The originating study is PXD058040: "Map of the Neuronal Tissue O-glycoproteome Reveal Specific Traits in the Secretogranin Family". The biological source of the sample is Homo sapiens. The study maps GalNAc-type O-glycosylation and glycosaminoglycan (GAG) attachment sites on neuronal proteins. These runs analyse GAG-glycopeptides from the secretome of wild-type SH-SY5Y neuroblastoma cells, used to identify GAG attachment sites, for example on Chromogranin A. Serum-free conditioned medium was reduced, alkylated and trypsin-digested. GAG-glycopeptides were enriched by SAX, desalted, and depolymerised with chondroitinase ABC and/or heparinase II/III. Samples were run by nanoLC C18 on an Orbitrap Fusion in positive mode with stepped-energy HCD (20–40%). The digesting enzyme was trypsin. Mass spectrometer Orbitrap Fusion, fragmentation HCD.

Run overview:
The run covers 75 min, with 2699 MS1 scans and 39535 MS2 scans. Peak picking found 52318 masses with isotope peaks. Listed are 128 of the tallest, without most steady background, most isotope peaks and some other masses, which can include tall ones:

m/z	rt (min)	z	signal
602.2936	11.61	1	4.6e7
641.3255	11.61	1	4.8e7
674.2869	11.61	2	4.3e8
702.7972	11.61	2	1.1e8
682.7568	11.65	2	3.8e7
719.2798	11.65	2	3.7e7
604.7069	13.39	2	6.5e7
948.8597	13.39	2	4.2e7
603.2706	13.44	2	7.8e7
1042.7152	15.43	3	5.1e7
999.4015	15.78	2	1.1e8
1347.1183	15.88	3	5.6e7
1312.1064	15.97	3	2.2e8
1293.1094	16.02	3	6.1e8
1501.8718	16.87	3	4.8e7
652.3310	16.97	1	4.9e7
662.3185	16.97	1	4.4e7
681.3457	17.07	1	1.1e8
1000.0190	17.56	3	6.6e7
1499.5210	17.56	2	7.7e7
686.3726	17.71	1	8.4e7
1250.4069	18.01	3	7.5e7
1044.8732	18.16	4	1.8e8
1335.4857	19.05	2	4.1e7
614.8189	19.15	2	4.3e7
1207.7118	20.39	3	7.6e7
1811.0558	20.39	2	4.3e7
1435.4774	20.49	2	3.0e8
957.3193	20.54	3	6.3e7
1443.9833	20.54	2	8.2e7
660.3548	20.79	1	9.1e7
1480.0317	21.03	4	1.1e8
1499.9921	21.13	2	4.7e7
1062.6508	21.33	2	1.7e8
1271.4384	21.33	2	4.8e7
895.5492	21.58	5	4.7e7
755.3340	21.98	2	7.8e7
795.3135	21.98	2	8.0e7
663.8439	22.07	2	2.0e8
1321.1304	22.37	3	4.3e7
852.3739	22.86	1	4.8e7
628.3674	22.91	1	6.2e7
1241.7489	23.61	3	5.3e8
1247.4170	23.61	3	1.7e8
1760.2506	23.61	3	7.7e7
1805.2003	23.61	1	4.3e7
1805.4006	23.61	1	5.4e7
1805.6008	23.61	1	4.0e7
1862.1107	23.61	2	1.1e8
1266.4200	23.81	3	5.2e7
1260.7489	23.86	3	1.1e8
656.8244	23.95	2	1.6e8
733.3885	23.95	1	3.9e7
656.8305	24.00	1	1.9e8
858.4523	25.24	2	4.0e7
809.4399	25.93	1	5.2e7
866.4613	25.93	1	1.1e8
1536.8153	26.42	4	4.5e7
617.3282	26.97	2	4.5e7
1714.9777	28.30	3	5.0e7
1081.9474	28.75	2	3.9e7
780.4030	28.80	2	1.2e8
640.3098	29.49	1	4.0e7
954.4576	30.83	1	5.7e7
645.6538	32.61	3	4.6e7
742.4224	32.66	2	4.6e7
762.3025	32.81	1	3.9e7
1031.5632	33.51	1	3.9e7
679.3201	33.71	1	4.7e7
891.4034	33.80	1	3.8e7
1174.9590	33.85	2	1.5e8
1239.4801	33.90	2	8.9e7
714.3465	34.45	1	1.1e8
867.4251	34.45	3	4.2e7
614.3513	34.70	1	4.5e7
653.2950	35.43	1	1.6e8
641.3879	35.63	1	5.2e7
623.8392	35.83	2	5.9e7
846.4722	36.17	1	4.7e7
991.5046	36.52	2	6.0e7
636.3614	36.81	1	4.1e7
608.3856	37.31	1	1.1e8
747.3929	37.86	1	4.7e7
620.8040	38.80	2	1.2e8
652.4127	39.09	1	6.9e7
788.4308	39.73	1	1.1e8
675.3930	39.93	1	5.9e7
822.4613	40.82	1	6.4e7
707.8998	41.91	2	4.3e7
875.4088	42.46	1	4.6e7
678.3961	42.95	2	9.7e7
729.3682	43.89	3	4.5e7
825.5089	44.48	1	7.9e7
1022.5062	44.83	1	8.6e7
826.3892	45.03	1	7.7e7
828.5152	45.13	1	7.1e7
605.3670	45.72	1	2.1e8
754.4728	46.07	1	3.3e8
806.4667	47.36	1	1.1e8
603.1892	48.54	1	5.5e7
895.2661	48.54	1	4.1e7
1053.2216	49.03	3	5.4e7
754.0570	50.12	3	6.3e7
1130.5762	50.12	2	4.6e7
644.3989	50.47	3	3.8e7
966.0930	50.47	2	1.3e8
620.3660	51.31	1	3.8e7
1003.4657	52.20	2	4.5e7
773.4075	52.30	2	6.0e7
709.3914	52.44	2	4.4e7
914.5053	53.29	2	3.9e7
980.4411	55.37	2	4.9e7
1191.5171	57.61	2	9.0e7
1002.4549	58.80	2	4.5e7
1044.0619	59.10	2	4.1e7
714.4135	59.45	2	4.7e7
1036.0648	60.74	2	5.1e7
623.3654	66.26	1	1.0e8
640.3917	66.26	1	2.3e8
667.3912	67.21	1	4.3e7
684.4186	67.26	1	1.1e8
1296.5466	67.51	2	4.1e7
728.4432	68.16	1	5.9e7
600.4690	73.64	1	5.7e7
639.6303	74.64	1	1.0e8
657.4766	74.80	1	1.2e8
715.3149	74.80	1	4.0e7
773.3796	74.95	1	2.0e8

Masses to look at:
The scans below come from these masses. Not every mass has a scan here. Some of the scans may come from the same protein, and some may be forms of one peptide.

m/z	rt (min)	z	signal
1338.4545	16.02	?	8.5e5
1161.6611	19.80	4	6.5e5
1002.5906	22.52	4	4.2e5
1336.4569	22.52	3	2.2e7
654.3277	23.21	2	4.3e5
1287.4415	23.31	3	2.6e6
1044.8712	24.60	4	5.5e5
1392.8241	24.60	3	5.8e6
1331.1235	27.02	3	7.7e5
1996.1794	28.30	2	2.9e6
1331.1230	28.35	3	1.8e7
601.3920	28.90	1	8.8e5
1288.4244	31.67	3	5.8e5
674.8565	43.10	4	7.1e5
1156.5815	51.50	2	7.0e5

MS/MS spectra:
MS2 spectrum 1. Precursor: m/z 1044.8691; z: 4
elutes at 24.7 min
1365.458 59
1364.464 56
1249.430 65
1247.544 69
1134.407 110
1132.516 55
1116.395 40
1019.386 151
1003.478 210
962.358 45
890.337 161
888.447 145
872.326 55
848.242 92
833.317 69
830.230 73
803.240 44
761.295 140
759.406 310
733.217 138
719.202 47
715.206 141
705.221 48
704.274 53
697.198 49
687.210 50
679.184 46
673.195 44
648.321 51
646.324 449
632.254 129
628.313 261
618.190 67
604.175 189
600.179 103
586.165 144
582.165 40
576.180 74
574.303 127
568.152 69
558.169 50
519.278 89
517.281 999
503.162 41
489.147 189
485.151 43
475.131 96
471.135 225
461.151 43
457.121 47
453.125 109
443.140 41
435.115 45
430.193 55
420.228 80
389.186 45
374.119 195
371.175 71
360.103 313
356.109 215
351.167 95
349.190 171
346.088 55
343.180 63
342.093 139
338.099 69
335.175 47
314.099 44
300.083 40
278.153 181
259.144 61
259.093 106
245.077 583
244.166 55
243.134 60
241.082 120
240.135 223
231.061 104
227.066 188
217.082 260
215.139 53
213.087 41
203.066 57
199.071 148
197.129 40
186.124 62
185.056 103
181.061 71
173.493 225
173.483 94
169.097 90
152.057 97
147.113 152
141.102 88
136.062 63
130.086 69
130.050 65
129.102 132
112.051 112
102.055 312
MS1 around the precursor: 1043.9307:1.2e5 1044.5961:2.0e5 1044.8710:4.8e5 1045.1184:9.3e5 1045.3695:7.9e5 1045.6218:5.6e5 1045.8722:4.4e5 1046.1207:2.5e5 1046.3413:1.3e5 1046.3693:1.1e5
Fragment ions: 102.055 = imm. E, 129.102 = y1-H2O, 130.086 = y1-NH3, 147.113 = y1, 186.124 = b1, 240.135 = int. PAA, 259.144 = y5(2+), 278.153 = y2, 342.093 = int. EDD-H2O, 346.088 = int. DDD, 349.190 = y3, 356.109 = int. DEE-H2O, 360.103 = int. EDD, 371.175 = int. PAAM, 374.119 = int. DEE, 420.228 = y4, 430.193 = b3, 461.151 = int. SDEE, 475.131 = int. EDDD, 489.147 = int. EEDD, 503.162 = int. DEEE, 517.281 = y5, 628.313 = y6-H2O, 632.254 = b5, 646.324 = y6, 759.406 = y7, 761.295 = b6, 872.326 = b7-H2O, 888.447 = y8, 890.337 = b7, 1003.478 = y9, 1019.386 = b8, 1116.395 = b9-H2O, 1132.516 = y10, 1134.407 = b9, 1247.544 = y11, 1249.430 = b10, 1364.464 = b11, 1365.458 = b11 iso1
Rank 1: (cam)-KEDSDEEEDDDSEEDEEDDEDEDEDEDEIEPAAMK
Est. probability: 0.85
Competing matches: K(cam)EDSDEEEDDDSEEDEEDDEDEDEDEDEIEPAAMK (0.05)
Protein: Nucleolin (NCL, P19338)

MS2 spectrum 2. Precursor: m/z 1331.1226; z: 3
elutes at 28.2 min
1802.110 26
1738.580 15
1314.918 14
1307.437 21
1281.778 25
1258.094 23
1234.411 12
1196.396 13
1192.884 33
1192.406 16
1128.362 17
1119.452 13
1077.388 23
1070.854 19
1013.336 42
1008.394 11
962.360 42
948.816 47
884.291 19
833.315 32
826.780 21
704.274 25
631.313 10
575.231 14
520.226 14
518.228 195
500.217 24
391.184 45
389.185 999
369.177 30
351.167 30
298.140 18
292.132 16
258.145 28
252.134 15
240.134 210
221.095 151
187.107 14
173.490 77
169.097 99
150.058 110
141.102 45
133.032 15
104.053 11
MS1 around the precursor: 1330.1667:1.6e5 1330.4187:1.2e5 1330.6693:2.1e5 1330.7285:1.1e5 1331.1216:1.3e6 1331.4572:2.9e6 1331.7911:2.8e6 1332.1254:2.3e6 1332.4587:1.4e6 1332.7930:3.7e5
Fragment ions: 104.053 = imm. M, 141.102 = int. PA-CO, 150.058 = y1, 169.097 = int. PA, 221.095 = y2, 240.134 = b2-H2O, 258.145 = b2, 292.132 = y3, 298.140 = int. EPA, 369.177 = int. EPAA, 389.185 = y4, 500.217 = y5-H2O, 518.228 = y5, 575.231 = b5, 631.313 = y6, 704.274 = b6, 826.780 = b14(2+), 833.315 = b7, 884.291 = b15(2+), 948.816 = b16(2+), 962.360 = b8, 1013.336 = b17(2+), 1070.854 = b18(2+), 1077.388 = b9, 1119.452 = y10, 1128.362 = b19(2+), 1192.406 = b10, 1192.884 = b20(2+), 1307.437 = b11, 1314.918 = b22(2+)
Rank 1: KEDSDEEEDDDSEEDEEDDEDEDEDEDEIEPAAM
Est. probability: 0.99
Protein: Nucleolin (NCL, P19338)

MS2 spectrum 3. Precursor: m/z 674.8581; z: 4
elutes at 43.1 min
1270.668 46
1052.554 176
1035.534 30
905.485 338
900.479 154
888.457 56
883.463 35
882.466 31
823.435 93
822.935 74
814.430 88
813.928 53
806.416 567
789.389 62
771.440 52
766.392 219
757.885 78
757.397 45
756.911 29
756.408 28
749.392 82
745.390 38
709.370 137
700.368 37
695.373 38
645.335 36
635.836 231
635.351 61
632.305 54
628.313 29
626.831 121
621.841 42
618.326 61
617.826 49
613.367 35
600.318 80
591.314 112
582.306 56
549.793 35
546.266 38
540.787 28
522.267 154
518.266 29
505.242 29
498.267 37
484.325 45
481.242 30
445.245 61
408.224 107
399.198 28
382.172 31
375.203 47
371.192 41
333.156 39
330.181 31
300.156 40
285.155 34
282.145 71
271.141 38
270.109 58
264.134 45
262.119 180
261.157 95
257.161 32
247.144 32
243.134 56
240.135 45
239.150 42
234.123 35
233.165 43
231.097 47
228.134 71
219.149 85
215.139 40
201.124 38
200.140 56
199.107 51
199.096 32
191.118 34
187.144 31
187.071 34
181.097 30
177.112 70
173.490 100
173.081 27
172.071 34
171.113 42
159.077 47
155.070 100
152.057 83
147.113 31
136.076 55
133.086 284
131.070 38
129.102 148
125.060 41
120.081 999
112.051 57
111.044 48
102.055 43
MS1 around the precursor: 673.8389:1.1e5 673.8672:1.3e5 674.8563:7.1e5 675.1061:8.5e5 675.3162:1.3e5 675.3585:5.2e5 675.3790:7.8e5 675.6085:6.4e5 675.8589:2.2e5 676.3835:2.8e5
Fragment ions: 102.055 = imm. E, 120.081 = b2-H2O(2+), 129.102 = y1-H2O, 147.113 = y1, 159.077 = int. GT, 171.113 = int. PT-CO, 172.071 = int. GN, 181.097 = int. PT-H2O, 187.071 = int. EG, 199.107 = int. PT, 200.140 = int. NL-CO, 219.149 = int. FV-CO, 228.134 = int. NL, 231.097 = int. TE, 234.123 = int. FN-CO, 239.150 = b2-H2O, 240.135 = b2-NH3, 247.144 = int. FV, 257.161 = b2, 261.157 = y2, 262.119 = int. FN, 271.141 = int. VGN, 282.145 = int. PTT-H2O, 285.155 = int. GNL, 300.156 = int. PTT, 333.156 = int. AFN, 371.192 = int. PTTA, 375.203 = y6(2+), 399.198 = int. GNLN, 408.224 = y3, 484.325 = b4, 505.242 = y4-NH3, 518.266 = y9-NH3(2+), 522.267 = y4, 540.787 = b10-H2O(2+), 549.793 = b10(2+), 591.314 = b11-H2O(2+), 600.318 = b11(2+), 613.367 = b5, 618.326 = y5-NH3, 626.831 = b12-H2O(2+), 632.305 = int. PTTAFN, 635.351 = y5, 635.836 = b12(2+), 700.368 = b13-H2O(2+), 709.370 = b13(2+), 749.392 = y6, 757.885 = b14-NH3(2+), 766.392 = b14(2+), 771.440 = b7, 789.389 = y7-NH3, 806.416 = y7, 813.928 = b15-H2O(2+), 814.430 = b15-H2O(2+) iso1, 822.935 = b15(2+), 823.435 = b15(2+) iso1, 882.466 = b8-H2O, 883.463 = b8-H2O iso1, 888.457 = y8-NH3, 900.479 = b8, 905.485 = y8, 1035.534 = y9-NH3, 1052.554 = y9, 1270.668 = b12
Rank 1: KQKVEGTEPTTAFNLFVGNLNFNK
Est. probability: 0.99
Protein: Nucleolin (NCL, P19338)

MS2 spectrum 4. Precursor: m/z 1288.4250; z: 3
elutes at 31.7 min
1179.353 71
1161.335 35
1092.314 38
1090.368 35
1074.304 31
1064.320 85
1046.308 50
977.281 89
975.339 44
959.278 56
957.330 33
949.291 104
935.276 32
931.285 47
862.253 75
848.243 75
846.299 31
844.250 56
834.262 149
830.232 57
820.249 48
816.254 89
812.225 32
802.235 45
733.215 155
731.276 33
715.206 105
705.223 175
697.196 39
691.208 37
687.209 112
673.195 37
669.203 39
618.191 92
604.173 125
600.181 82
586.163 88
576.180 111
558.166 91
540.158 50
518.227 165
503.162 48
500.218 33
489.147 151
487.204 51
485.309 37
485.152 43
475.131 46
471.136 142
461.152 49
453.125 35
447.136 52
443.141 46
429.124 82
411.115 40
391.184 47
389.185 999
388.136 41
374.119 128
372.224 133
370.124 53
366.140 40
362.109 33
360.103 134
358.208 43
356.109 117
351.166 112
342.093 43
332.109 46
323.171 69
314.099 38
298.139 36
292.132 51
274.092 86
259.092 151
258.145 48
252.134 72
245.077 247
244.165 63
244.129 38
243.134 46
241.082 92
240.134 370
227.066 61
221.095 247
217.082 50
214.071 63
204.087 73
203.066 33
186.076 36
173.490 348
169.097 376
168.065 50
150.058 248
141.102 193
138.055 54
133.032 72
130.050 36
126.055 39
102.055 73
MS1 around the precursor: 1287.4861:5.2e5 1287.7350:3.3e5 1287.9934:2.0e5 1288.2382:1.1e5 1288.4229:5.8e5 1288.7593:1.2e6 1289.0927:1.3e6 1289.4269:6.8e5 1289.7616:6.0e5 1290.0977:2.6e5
Relative to scan 2, this peptide measures about 128.09 Da lighter. The peaks in common include scan 2's y1, y2, y3, y4 and y5. Shifted by that mass: scan 2's b5 to 447.136 (b4 here), b6 to 576.180 (b5 here), b7 to 705.223 (b6 here), b8 to 834.262 (b7 here), b9 to 949.291 (b8 here).
Fragment ions: 102.055 = a1, 150.058 = y1, 217.082 = a2, 221.095 = y2, 227.066 = b2-H2O, 240.134 = int. PAA, 245.077 = b2, 292.132 = y3, 298.139 = int. EPA, 314.099 = b3-H2O, 332.109 = b3, 342.093 = int. EDD-H2O, 356.109 = int. DEE-H2O, 360.103 = int. EDD, 370.124 = int. EEE-H2O, 374.119 = int. DEE, 388.136 = int. EEE, 389.185 = y4, 429.124 = b4-H2O, 447.136 = b4, 461.152 = int. SDEE, 475.131 = int. EDDD, 487.204 = int. EDEI, 489.147 = int. EEDD, 500.218 = y5-H2O, 503.162 = int. DEEE, 518.227 = y5, 558.166 = b5-H2O, 576.180 = b5, 687.209 = b6-H2O, 705.223 = b6, 816.254 = b7-H2O, 834.262 = b7, 931.285 = b8-H2O, 949.291 = b8, 1046.308 = b9-H2O, 1064.320 = b9, 1161.335 = b10-H2O, 1179.353 = b10
Rank 1: EDSDEEEDDDSEEDEEDDEDEDEDEDEIEPAAM
Est. probability: 0.90
Protein: Nucleolin (NCL, P19338)

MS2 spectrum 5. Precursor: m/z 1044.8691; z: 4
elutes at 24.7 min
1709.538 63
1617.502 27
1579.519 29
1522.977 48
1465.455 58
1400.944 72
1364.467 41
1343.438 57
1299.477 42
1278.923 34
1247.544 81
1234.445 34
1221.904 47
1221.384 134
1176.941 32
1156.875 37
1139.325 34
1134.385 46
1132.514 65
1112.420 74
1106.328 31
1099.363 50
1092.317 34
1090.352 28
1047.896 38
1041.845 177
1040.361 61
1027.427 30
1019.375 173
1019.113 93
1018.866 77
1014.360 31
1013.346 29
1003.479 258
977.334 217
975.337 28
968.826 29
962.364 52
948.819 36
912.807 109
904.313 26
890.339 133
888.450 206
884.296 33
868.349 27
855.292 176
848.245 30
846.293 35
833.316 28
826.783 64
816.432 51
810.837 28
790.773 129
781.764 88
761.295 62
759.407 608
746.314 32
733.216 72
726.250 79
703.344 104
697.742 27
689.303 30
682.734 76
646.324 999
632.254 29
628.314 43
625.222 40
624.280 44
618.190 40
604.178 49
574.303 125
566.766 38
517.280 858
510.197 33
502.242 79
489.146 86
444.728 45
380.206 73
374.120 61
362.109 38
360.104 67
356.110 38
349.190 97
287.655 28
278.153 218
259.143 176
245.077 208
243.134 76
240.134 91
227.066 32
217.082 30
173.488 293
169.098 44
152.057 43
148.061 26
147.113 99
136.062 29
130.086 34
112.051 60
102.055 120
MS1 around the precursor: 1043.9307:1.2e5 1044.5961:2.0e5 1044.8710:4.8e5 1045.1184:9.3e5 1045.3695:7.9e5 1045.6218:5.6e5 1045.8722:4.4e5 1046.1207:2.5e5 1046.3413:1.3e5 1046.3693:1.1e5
Fragment ions: 102.055 = imm. E, 130.086 = y1-NH3, 147.113 = y1, 169.098 = int. PA, 217.082 = int. SE, 227.066 = int. ED-H2O, 240.134 = int. PAA, 243.134 = int. EI, 245.077 = int. ED, 259.143 = y5(2+), 278.153 = y2, 349.190 = y3, 356.110 = int. DEE-H2O, 360.104 = int. EDD, 374.120 = int. DEE, 380.206 = y7(2+), 444.728 = y8(2+), 489.146 = int. EEDD, 502.242 = y9(2+), 510.197 = b8(2+), 517.280 = y5, 566.766 = y10(2+), 624.280 = y11(2+), 625.222 = b10(2+), 628.314 = y6-H2O, 632.254 = b5, 646.324 = y6, 682.734 = b11(2+), 726.250 = b12(2+), 746.314 = y13(2+), 759.407 = y7, 761.295 = b6, 781.764 = b13-H2O(2+), 790.773 = b13(2+), 810.837 = y14(2+), 846.293 = b14-H2O(2+), 855.292 = b14(2+), 868.349 = y15(2+), 888.450 = y8, 890.339 = b7, 912.807 = b15(2+), 968.826 = b16-NH3(2+), 977.334 = b16(2+), 1003.479 = y9, 1019.375 = b8, 1040.361 = precursor-H2O(4+), 1041.845 = b17(2+), 1047.896 = y18(2+), 1090.352 = b18-H2O(2+), 1099.363 = b18(2+), 1112.420 = y19(2+), 1132.514 = y10, 1156.875 = b19(2+), 1176.941 = y20(2+), 1221.384 = b20(2+), 1234.445 = y21(2+), 1247.544 = y11, 1278.923 = b21(2+), 1343.438 = b22(2+), 1364.467 = b11, 1400.944 = b23(2+), 1465.455 = b24(2+), 1522.977 = b25(2+), 1709.538 = b28(2+)
Rank 1: K(cam)EDSDEEEDDDSEEDEEDDEDEDEDEDEIEPAAMK
Est. probability: 0.40
Competing matches: KED(cam)SDEEEDDDSEEDEEDDEDEDEDEDEIEPAAMK (0.10); KEDSD(cam)EEEDDDSEEDEEDDEDEDEDEDEIEPAAMK (0.10); something else (0.40)
Protein: Nucleolin (NCL, P19338), if the peptide is right

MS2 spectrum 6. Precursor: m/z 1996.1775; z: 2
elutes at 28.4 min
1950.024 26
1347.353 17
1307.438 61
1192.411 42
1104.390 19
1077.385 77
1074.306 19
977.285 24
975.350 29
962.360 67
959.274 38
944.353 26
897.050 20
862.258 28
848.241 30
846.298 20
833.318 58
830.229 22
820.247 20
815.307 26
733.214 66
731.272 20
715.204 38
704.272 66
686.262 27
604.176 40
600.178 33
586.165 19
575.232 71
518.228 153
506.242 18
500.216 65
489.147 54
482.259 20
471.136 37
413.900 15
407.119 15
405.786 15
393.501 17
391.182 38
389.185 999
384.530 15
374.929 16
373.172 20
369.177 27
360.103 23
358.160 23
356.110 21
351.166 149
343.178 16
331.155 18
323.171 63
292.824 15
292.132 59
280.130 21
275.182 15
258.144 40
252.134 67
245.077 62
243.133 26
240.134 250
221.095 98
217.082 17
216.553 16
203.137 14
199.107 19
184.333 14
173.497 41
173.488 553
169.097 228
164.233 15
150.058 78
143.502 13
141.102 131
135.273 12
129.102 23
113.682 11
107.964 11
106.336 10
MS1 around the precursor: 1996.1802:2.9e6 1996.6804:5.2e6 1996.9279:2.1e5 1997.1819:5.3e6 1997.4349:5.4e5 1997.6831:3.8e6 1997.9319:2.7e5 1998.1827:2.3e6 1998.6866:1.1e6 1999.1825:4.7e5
The same neutral mass as scan 2, in a different charge state and at about the same time. Recurring here: that scan's b9, b10, b11, y1, y2, y3, y4 and y5.
Fragment ions: 141.102 = int. PA-CO, 150.058 = y1, 169.097 = int. PA, 217.082 = int. SE, 221.095 = y2, 240.134 = b2-H2O, 243.133 = int. EI, 245.077 = int. ED, 258.144 = b2, 292.132 = y3, 358.160 = int. DEI, 360.103 = int. EDD, 369.177 = int. EPAA, 373.172 = b3, 389.185 = y4, 489.147 = int. EEDD, 500.216 = y5-H2O, 518.228 = y5, 575.232 = b5, 686.262 = b6-H2O, 704.272 = b6, 815.307 = b7-H2O, 833.318 = b7, 944.353 = b8-H2O, 962.360 = b8, 1077.385 = b9, 1192.411 = b10, 1307.438 = b11
Rank 1: KEDSDEEEDDDSEEDEEDDEDEDEDEDEIEPAAM
Est. probability: 0.90
Protein: Nucleolin (NCL, P19338)

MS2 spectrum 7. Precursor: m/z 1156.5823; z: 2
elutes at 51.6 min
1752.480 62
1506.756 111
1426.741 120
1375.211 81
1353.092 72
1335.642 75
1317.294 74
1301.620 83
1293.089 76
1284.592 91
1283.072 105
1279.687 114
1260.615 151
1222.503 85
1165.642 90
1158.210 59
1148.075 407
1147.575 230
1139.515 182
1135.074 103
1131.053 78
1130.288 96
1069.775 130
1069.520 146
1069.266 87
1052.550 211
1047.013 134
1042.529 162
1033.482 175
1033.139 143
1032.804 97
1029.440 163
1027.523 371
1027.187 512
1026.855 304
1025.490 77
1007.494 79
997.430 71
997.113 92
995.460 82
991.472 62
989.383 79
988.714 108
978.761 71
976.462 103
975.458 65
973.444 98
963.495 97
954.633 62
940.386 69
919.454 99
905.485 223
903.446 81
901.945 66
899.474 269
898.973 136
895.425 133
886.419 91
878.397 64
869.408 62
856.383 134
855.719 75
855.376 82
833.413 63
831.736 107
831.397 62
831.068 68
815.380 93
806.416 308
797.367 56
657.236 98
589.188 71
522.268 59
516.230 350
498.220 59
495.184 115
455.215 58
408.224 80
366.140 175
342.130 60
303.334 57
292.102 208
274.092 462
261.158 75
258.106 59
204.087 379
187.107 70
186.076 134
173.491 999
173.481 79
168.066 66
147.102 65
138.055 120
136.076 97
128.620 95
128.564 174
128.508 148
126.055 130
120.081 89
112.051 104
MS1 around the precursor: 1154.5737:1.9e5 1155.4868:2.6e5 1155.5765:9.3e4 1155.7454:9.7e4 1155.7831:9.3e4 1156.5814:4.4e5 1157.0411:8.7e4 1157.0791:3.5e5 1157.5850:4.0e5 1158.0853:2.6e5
Against scan 3, this peptide measures about 384.25 Da lighter. The peaks in common include scan 3's y2, y3, y4, y7, y8 and y9. Shifted by that mass: that scan's b8 to 516.230 (b5 here), b12 to 886.419 (b9 here).
Fragment ions: 120.081 = imm. F, 261.158 = y2, 408.224 = y3, 498.220 = b5-H2O, 516.230 = b5, 522.268 = y4, 797.367 = b8-H2O, 806.416 = y7, 815.380 = b8, 886.419 = b9, 898.973 = y16(2+), 899.474 = y16(2+) iso1, 905.485 = y8, 963.495 = y17(2+), 1033.482 = b10, 1042.529 = y19(2+), 1052.550 = y9, 1147.575 = precursor-H2O(2+), 1148.075 = precursor-NH3(2+), 1165.642 = y10, 1260.615 = b12, 1279.687 = y11, 1426.741 = y12, 1506.756 = b14
Rank 1: VEGTEPTTAFNLFVGNLNFNK
Est. probability: 0.99
Protein: Nucleolin (NCL, P19338)

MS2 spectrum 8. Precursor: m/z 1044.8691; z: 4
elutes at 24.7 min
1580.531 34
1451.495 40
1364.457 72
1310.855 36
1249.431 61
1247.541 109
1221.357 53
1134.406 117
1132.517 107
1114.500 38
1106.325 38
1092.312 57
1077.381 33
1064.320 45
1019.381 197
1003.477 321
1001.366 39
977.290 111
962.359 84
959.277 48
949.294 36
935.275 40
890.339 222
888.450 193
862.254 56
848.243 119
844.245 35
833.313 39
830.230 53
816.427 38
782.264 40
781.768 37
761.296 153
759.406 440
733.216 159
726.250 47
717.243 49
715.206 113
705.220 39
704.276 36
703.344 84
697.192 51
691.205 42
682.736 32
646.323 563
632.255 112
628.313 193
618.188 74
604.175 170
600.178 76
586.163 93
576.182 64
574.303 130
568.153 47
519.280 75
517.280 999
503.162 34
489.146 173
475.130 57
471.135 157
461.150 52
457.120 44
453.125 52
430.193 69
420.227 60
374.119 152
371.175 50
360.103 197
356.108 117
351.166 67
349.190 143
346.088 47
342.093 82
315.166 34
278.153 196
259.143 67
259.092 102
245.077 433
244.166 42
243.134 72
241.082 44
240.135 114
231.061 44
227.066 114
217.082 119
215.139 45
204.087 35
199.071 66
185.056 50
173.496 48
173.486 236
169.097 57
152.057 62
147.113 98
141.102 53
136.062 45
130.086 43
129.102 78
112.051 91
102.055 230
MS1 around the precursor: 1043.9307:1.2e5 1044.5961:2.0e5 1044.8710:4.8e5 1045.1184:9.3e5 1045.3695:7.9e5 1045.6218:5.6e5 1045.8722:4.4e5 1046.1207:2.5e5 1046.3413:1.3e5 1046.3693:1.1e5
The same precursor as scan 1 and at about the same time. Shared peaks include that scan's y5, y5(2+), y6, y7, y8, y9, y10 and y11.
Fragment ions: 102.055 = imm. E, 129.102 = y1-H2O, 130.086 = y1-NH3, 141.102 = int. PA-CO, 147.113 = y1, 169.097 = int. PA, 199.071 = int. SE-H2O, 215.139 = int. EI-CO, 217.082 = int. SE, 227.066 = int. ED-H2O, 231.061 = int. DD, 240.135 = int. PAA, 241.082 = int. EE-H2O, 243.134 = int. EI, 245.077 = int. ED, 259.092 = int. EE, 259.143 = y5(2+), 278.153 = y2, 315.166 = b2, 342.093 = int. EDD-H2O, 346.088 = int. DDD, 349.190 = y3, 356.108 = int. DEE-H2O, 360.103 = int. EDD, 371.175 = int. PAAM, 374.119 = int. DEE, 420.227 = y4, 430.193 = b3, 461.150 = int. SDEE, 475.130 = int. EDDD, 489.146 = int. EEDD, 503.162 = int. DEEE, 517.280 = y5, 628.313 = y6-H2O, 632.255 = b5, 646.323 = y6, 682.736 = b11(2+), 717.243 = b12-H2O(2+), 726.250 = b12(2+), 759.406 = y7, 761.296 = b6, 781.768 = b13-H2O(2+), 782.264 = b13-NH3(2+), 888.450 = y8, 890.339 = b7, 1001.366 = b8-H2O, 1003.477 = y9, 1019.381 = b8, 1114.500 = y10-H2O, 1132.517 = y10, 1134.406 = b9, 1247.541 = y11, 1249.431 = b10, 1364.457 = b11, 1451.495 = b12, 1580.531 = b13
Rank 1: (cam)-KEDSDEEEDDDSEEDEEDDEDEDEDEDEIEPAAMK
Est. probability: 0.60
Competing matches: K(cam)EDSDEEEDDDSEEDEEDDEDEDEDEDEIEPAAMK (0.10); something else (0.30)
Protein: Nucleolin (NCL, P19338), if the peptide is right

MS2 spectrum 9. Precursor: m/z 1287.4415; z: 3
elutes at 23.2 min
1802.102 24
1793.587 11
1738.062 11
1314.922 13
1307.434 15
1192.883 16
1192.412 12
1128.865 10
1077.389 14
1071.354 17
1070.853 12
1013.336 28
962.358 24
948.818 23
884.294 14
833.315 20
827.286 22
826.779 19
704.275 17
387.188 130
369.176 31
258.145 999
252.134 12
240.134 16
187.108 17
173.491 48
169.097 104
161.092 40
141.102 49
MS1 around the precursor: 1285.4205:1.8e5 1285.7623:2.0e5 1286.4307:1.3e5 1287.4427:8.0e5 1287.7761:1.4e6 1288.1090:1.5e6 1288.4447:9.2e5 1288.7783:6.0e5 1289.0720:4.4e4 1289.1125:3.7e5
Against scan 6, this peptide measures about 131.04 Da lighter. Recurring here: that scan's b2, b6, b7, b8, b9, b10 and b11. Moved by the same mass: that scan's y3 to 161.092 (y2 here), y5 to 387.188 (y4 here).
Fragment ions: 141.102 = int. PA-CO, 161.092 = y2, 169.097 = int. PA, 240.134 = b2-H2O, 258.145 = b2, 369.176 = y4-H2O, 387.188 = y4, 704.275 = b6, 826.779 = b14(2+), 827.286 = b14(2+) iso1, 833.315 = b7, 884.294 = b15(2+), 948.818 = b16(2+), 962.358 = b8, 1013.336 = b17(2+), 1070.853 = b18(2+), 1071.354 = b18(2+) iso1, 1077.389 = b9, 1192.412 = b10, 1192.883 = b20(2+), 1307.434 = b11, 1314.922 = b22(2+), 1793.587 = b30-NH3(2+), 1802.102 = b30(2+)
Rank 1: KEDSDEEEDDDSEEDEEDDEDEDEDEDEIEPAA
Est. probability: 0.99
Protein: Nucleolin (NCL, P19338)

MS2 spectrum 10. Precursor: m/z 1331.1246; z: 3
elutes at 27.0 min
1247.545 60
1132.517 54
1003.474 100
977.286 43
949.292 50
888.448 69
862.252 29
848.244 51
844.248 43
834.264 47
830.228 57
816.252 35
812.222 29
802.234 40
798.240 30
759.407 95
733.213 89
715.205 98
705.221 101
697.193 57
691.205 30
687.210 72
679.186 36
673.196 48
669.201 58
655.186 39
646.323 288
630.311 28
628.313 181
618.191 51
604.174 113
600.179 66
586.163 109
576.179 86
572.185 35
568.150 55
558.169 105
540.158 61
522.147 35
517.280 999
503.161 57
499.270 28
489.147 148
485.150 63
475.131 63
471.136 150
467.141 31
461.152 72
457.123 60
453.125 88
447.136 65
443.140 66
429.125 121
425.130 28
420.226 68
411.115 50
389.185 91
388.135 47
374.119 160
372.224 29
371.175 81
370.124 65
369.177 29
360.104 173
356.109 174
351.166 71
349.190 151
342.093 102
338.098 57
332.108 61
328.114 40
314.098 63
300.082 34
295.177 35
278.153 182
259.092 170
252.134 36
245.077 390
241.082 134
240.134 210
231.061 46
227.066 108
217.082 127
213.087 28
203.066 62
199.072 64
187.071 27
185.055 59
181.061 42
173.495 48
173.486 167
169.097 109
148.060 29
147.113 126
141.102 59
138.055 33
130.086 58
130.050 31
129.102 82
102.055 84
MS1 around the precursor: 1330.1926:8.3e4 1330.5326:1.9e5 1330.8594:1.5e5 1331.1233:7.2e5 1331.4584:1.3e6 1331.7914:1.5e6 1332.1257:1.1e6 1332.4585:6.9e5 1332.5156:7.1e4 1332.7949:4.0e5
Compared with scan 4, the neutral mass is about 128.10 Da heavier. Shared peaks include that scan's b2, b3, b4, b5, b6, b7 and b8. Moved by the same mass: that scan's y1 to 278.153 (y2 here), y2 to 349.190 (y3 here), y3 to 420.226 (y4 here), y4 to 517.280 (y5 here), y5 to 646.323 (y6 here).
Fragment ions: 102.055 = a1, 129.102 = y1-H2O, 130.086 = y1-NH3, 141.102 = int. PA-CO, 147.113 = y1, 169.097 = int. PA, 185.055 = int. DS-H2O, 203.066 = int. DS, 217.082 = a2, 227.066 = b2-H2O, 231.061 = int. DD, 240.134 = int. PAA, 241.082 = int. EE-H2O, 245.077 = b2, 259.092 = int. EE, 278.153 = y2, 314.098 = b3-H2O, 332.108 = b3, 342.093 = int. EDD-H2O, 349.190 = y3, 356.109 = int. DEE-H2O, 360.104 = int. EDD, 369.177 = int. EPAA, 370.124 = int. EEE-H2O, 371.175 = int. PAAM, 374.119 = int. DEE, 388.135 = int. EEE, 420.226 = y4, 429.125 = b4-H2O, 447.136 = b4, 461.152 = int. SDEE, 475.131 = int. EDDD, 489.147 = int. EEDD, 503.161 = int. DEEE, 517.280 = y5, 558.169 = b5-H2O, 576.179 = b5, 628.313 = y6-H2O, 646.323 = y6, 687.210 = b6-H2O, 705.221 = b6, 759.407 = y7, 816.252 = b7-H2O, 834.264 = b7, 888.448 = y8, 949.292 = b8, 1003.474 = y9, 1132.517 = y10, 1247.545 = y11
Rank 1: EDSDEEEDDDSEEDEEDDEDEDEDEDEIEPAAMK
Est. probability: 0.99
Protein: Nucleolin (NCL, P19338)

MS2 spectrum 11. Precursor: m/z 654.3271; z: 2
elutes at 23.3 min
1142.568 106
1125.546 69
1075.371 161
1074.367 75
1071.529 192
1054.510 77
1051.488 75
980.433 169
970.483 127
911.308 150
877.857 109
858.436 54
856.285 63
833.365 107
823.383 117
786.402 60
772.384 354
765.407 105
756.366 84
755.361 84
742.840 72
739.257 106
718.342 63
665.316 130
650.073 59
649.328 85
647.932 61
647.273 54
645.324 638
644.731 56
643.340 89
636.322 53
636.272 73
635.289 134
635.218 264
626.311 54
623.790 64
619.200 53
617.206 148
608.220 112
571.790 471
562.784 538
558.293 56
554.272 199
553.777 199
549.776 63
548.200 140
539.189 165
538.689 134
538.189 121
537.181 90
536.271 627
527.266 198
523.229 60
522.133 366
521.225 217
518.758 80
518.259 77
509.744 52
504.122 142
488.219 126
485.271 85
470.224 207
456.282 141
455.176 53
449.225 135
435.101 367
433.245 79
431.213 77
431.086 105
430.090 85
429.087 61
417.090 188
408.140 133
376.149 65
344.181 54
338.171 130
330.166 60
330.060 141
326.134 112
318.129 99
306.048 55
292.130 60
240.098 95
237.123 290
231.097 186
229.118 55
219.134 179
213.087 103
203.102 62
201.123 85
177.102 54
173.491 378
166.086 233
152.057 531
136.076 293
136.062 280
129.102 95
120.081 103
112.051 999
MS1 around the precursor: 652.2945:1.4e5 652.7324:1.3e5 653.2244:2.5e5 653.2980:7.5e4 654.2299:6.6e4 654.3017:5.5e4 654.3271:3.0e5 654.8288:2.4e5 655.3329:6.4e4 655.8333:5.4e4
Fragment ions: 120.081 = imm. F, 166.086 = y1, 237.123 = y2, 338.171 = y3, 485.271 = b4, 518.259 = y5-H2O, 527.266 = b10-H2O(2+), 536.271 = y5, 562.784 = b11-H2O(2+), 571.790 = b11(2+), 626.311 = b6-NH3, 643.340 = b6, 645.324 = precursor-H2O(2+), 665.316 = y6, 755.361 = b7-NH3, 772.384 = b7, 823.383 = y8, 970.483 = b9, 1051.488 = y10, 1054.510 = b10-NH3, 1071.529 = b10, 1125.546 = b11-NH3, 1142.568 = b11
Rank 1: QKVEGTEPTTAF
Est. probability: 0.99
Protein: Nucleolin (NCL, P19338)

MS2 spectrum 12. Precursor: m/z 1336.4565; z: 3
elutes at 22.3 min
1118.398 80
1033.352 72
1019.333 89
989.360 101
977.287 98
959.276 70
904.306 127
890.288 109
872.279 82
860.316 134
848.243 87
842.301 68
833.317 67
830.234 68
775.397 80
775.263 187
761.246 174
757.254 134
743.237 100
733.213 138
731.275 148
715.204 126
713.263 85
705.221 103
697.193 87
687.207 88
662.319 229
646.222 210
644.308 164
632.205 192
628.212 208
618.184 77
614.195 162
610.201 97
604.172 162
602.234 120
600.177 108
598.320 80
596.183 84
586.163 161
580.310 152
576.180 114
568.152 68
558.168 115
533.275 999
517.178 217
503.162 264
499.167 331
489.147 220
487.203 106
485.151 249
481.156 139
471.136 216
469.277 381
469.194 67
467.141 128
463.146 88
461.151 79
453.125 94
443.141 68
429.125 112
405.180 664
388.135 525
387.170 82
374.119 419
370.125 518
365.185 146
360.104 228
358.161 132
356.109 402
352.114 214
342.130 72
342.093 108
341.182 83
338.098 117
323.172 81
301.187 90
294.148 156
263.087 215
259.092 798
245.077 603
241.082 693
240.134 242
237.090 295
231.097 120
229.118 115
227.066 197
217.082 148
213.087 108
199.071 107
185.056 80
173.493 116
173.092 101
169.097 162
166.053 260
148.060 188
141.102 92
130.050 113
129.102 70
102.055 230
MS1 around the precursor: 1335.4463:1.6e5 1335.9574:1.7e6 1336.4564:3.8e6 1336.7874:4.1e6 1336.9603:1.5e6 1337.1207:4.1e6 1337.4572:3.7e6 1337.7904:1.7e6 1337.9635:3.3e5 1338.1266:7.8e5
Relative to scan 10, the neutral mass is about 16.00 Da heavier. The peaks in common include scan 10's b2, b5 and b6. Moved by the same mass: that scan's y2 to 294.148, y3 to 365.185, y5 to 533.275, y6 to 662.319, y7 to 775.397.
Fragment ions: 102.055 = a1, 129.102 = y1-H2O, 217.082 = a2, 227.066 = b2-H2O, 245.077 = b2, 294.148 = y2, 301.187 = y3-CH4SO, 365.185 = y3, 429.125 = b4-H2O, 469.277 = y5-CH4SO, 533.275 = y5, 558.168 = b5-H2O, 576.180 = b5, 598.320 = y6-CH4SO, 644.308 = y6-H2O, 662.319 = y6, 687.207 = b6-H2O, 705.221 = b6, 775.397 = y7
Rank 1: EDSDEEEDDDSEEDEEDDEDEDEDEDEIEPAAM(ox)K
Est. probability: 0.60
Competing matches: something else (0.40)
Protein: Nucleolin (NCL, P19338), if the peptide is right

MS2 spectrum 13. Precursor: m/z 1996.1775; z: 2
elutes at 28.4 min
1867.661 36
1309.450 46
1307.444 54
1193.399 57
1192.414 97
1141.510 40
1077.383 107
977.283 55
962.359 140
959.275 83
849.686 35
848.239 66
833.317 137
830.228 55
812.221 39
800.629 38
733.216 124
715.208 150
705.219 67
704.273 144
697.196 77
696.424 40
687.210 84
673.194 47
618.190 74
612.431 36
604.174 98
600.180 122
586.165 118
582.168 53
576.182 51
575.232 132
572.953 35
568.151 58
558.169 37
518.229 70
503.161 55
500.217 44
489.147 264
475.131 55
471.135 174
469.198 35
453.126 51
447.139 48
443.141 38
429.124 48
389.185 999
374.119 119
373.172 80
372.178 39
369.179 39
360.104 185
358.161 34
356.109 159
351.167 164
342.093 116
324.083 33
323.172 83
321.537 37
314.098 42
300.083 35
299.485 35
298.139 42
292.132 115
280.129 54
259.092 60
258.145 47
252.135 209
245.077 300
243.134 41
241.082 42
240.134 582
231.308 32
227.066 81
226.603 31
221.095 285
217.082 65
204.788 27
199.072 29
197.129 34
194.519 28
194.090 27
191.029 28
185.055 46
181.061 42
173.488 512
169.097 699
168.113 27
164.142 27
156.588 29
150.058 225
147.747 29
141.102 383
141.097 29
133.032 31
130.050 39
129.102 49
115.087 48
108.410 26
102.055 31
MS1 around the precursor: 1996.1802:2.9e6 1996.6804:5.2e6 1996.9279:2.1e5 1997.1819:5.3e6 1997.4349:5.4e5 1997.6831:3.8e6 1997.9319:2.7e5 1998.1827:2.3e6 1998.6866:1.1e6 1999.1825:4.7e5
The same neutral mass as scan 10, in a different charge state. Shared peaks include that scan's b2, b4, b5 and b6.
Fragment ions: 102.055 = a1, 129.102 = y1-H2O, 217.082 = a2, 227.066 = b2-H2O, 245.077 = b2, 314.098 = b3-H2O, 429.124 = b4-H2O, 447.139 = b4, 558.169 = b5-H2O, 576.182 = b5, 687.210 = b6-H2O, 705.219 = b6
Rank 1: EDSDEEEDDDSEEDEEDDEDEDEDEDEIEPAAMK
Est. probability: 0.60
Competing matches: something else (0.40)
Protein: Nucleolin (NCL, P19338), if the peptide is right

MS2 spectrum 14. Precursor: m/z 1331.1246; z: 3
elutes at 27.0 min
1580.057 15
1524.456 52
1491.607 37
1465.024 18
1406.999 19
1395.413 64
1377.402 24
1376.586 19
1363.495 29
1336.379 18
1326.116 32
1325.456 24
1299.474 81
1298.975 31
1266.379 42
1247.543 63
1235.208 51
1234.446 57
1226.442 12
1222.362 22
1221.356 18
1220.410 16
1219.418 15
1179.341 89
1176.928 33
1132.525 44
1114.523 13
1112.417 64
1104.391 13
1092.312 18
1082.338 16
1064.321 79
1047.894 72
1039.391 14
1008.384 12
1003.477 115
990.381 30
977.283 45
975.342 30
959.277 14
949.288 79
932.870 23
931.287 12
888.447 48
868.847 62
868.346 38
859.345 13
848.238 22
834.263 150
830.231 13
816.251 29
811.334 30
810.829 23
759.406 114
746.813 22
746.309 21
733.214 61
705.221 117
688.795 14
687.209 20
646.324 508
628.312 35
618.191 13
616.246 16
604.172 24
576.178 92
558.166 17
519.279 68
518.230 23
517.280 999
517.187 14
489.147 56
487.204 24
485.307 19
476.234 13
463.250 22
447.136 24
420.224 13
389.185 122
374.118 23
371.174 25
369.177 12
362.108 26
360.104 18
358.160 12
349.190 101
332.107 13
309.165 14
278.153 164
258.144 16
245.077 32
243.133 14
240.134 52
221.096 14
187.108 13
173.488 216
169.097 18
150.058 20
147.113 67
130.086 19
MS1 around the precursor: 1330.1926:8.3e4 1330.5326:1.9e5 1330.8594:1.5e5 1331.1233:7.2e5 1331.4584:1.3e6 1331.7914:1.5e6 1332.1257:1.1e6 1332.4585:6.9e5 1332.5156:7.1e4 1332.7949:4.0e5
The same precursor as scan 10 and at about the same time. The peaks in common include that scan's y4, y5, y6, y7, y8, y9, y10 and y11.
Fragment ions: 130.086 = y1-NH3, 147.113 = y1, 169.097 = int. PA, 240.134 = int. PAA, 243.133 = int. EI, 245.077 = b2, 278.153 = y2, 332.107 = b3, 349.190 = y3, 358.160 = int. DEI, 360.104 = int. EDD, 369.177 = int. EPAA, 371.174 = int. PAAM, 374.118 = int. DEE, 420.224 = y4, 447.136 = b4, 487.204 = int. EDEI, 489.147 = int. EEDD, 517.280 = y5, 558.166 = b5-H2O, 576.178 = b5, 628.312 = y6-H2O, 646.324 = y6, 687.209 = b6-H2O, 688.795 = y12(2+), 705.221 = b6, 746.309 = y13(2+), 746.813 = y13(2+) iso1, 759.406 = y7, 810.829 = y14(2+), 811.334 = y14(2+) iso1, 816.251 = b7-H2O, 834.263 = b7, 859.345 = y15-H2O(2+), 868.346 = y15(2+), 868.847 = y15(2+) iso1, 888.447 = y8, 931.287 = b8-H2O, 932.870 = y16(2+), 949.288 = b8, 990.381 = y17(2+), 1003.477 = y9, 1039.391 = y18-NH3(2+), 1047.894 = y18(2+), 1064.321 = b9, 1112.417 = y19(2+), 1132.525 = y10, 1176.928 = y20(2+), 1179.341 = b10, 1234.446 = y21(2+), 1247.543 = y11, 1266.379 = b11, 1298.975 = y22(2+), 1299.474 = y22(2+) iso1, 1325.456 = precursor-NH3(3+), 1363.495 = y23(2+), 1376.586 = y12, 1377.402 = b12-H2O, 1395.413 = b12, 1406.999 = y24(2+), 1491.607 = y13, 1524.456 = b13
Rank 1: EDSDEEEDDDSEEDEEDDEDEDEDEDEIEPAAMK
Est. probability: 0.99
Protein: Nucleolin (NCL, P19338)

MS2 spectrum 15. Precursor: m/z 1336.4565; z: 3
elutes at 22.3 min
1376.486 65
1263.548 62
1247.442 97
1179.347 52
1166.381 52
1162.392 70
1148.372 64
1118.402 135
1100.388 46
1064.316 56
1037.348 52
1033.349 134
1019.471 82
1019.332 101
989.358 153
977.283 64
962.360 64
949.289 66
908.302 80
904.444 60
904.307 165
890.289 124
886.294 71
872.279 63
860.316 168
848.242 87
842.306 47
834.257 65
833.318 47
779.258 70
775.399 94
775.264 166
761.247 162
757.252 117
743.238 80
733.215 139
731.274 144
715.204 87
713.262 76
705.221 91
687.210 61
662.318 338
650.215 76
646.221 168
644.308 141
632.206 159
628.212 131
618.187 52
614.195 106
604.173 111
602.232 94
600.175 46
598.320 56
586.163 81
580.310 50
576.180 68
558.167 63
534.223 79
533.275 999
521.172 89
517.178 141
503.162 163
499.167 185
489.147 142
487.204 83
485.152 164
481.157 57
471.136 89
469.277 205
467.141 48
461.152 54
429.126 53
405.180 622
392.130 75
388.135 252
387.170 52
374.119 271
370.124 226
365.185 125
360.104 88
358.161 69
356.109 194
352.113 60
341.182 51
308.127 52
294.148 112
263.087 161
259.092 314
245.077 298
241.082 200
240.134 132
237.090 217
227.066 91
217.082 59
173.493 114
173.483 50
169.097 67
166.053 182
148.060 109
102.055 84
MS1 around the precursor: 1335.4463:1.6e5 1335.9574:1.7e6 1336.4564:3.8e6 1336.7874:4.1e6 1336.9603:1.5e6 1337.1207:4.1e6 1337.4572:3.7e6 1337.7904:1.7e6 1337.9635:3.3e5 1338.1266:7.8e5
Relative to scan 10, the neutral mass is about 16.00 Da heavier. Recurring here: scan 10's b2, b5, b6, b7 and b8. Moved by the same mass: that scan's y2 to 294.148, y3 to 365.185, y5 to 533.275, y6 to 662.318, y7 to 775.399.
Fragment ions: 102.055 = a1, 217.082 = a2, 227.066 = b2-H2O, 240.134 = int. PAA, 245.077 = b2, 294.148 = y2, 356.109 = int. DEE-H2O, 358.161 = int. DEI, 360.104 = int. EDD, 365.185 = y3, 370.124 = int. EEE-H2O, 374.119 = int. DEE, 387.170 = int. PAAM(ox), 388.135 = int. EEE, 429.126 = b4-H2O, 461.152 = int. SDEE, 469.277 = y5-CH4SO, 487.204 = int. EDEI, 489.147 = int. EEDD, 503.162 = int. DEEE, 533.275 = y5, 558.167 = b5-H2O, 576.180 = b5, 598.320 = y6-CH4SO, 644.308 = y6-H2O, 662.318 = y6, 687.210 = b6-H2O, 705.221 = b6, 775.399 = y7, 834.257 = b7, 904.444 = y8, 949.289 = b8, 1019.471 = y9, 1064.316 = b9, 1179.347 = b10, 1263.548 = y11
Rank 1: EDSDEEEDDDSEEDEEDDEDEDEDEDEIEPAAM(ox)K
Est. probability: 0.90
Protein: Nucleolin (NCL, P19338)

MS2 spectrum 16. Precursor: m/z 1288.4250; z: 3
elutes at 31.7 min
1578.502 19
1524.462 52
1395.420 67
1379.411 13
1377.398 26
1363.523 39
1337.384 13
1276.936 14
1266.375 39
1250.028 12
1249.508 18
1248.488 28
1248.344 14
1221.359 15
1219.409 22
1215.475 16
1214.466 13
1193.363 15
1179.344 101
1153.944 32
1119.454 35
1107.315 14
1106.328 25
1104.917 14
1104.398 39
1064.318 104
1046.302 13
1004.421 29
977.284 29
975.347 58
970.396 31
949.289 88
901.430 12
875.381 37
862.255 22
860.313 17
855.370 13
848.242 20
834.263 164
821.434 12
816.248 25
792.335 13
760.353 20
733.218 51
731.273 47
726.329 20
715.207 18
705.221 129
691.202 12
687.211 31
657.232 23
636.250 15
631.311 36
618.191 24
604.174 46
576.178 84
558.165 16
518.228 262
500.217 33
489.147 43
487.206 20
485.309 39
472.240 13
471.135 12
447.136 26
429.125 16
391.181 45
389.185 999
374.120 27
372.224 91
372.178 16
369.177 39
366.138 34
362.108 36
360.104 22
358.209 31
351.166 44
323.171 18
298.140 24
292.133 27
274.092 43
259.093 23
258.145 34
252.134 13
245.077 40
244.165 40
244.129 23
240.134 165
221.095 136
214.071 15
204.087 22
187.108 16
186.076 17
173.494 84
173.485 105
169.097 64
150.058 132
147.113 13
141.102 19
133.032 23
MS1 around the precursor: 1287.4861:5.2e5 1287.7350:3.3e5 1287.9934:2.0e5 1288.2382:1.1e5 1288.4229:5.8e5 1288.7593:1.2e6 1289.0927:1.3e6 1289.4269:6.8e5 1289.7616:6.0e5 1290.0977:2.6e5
Same precursor as scan 4 and at about the same time. Shared peaks include scan 4's b8, b9, b10, y1, y2, y3, y4 and y5.
Fragment ions: 141.102 = int. PA-CO, 150.058 = y1, 169.097 = int. PA, 221.095 = y2, 240.134 = int. PAA, 245.077 = b2, 259.093 = int. EE, 292.133 = y3, 298.140 = int. EPA, 360.104 = int. EDD, 369.177 = int. EPAA, 372.178 = int. EIE, 374.120 = int. DEE, 389.185 = y4, 429.125 = b4-H2O, 447.136 = b4, 487.206 = int. EDEI, 489.147 = int. EEDD, 500.217 = y5-H2O, 518.228 = y5, 558.165 = b5-H2O, 576.178 = b5, 631.311 = y6, 687.211 = b6-H2O, 705.221 = b6, 760.353 = y7, 816.248 = b7-H2O, 834.263 = b7, 875.381 = y8, 949.289 = b8, 1004.421 = y9, 1046.302 = b9-H2O, 1064.318 = b9, 1119.454 = y10, 1179.344 = b10, 1248.488 = y11, 1266.375 = b11, 1363.523 = y12, 1377.398 = b12-H2O, 1395.420 = b12, 1524.462 = b13
Rank 1: EDSDEEEDDDSEEDEEDDEDEDEDEDEIEPAAM
Est. probability: 0.99
Protein: Nucleolin (NCL, P19338)

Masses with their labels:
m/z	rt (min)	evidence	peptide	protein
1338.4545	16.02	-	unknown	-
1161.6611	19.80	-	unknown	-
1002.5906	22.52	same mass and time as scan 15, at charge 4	EDSDEEEDDDSEEDEEDDEDEDEDEDEIEPAAM(ox)K	NCL
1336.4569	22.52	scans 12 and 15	EDSDEEEDDDSEEDEEDDEDEDEDEDEIEPAAM(ox)K	NCL
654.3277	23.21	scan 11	QKVEGTEPTTAF	NCL
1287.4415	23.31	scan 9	KEDSDEEEDDDSEEDEEDDEDEDEDEDEIEPAA	NCL
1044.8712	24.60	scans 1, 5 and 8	(cam)-KEDSDEEEDDDSEEDEEDDEDEDEDEDEIEPAAMK (site uncertain)	NCL
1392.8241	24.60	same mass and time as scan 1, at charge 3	(cam)-KEDSDEEEDDDSEEDEEDDEDEDEDEDEIEPAAMK (site uncertain)	NCL
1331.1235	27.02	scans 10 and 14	EDSDEEEDDDSEEDEEDDEDEDEDEDEIEPAAMK	NCL
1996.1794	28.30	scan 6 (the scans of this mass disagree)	KEDSDEEEDDDSEEDEEDDEDEDEDEDEIEPAAM	NCL
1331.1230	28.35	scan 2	KEDSDEEEDDDSEEDEEDDEDEDEDEDEIEPAAM	NCL
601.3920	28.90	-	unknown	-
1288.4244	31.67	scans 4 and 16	EDSDEEEDDDSEEDEEDDEDEDEDEDEIEPAAM	NCL
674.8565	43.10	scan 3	KQKVEGTEPTTAFNLFVGNLNFNK	NCL
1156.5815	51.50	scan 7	VEGTEPTTAFNLFVGNLNFNK	NCL

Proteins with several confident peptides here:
- Scans 1, 2, 3, 4, 6, 7, 9, 10, 11, 14, 15 and 16: 8 peptides of Nucleolin (NCL, P19338). These scans cover residues 142-176 and 295-318 of its 710 residues. Scans 5, 8, 12 and 13 may belong here too.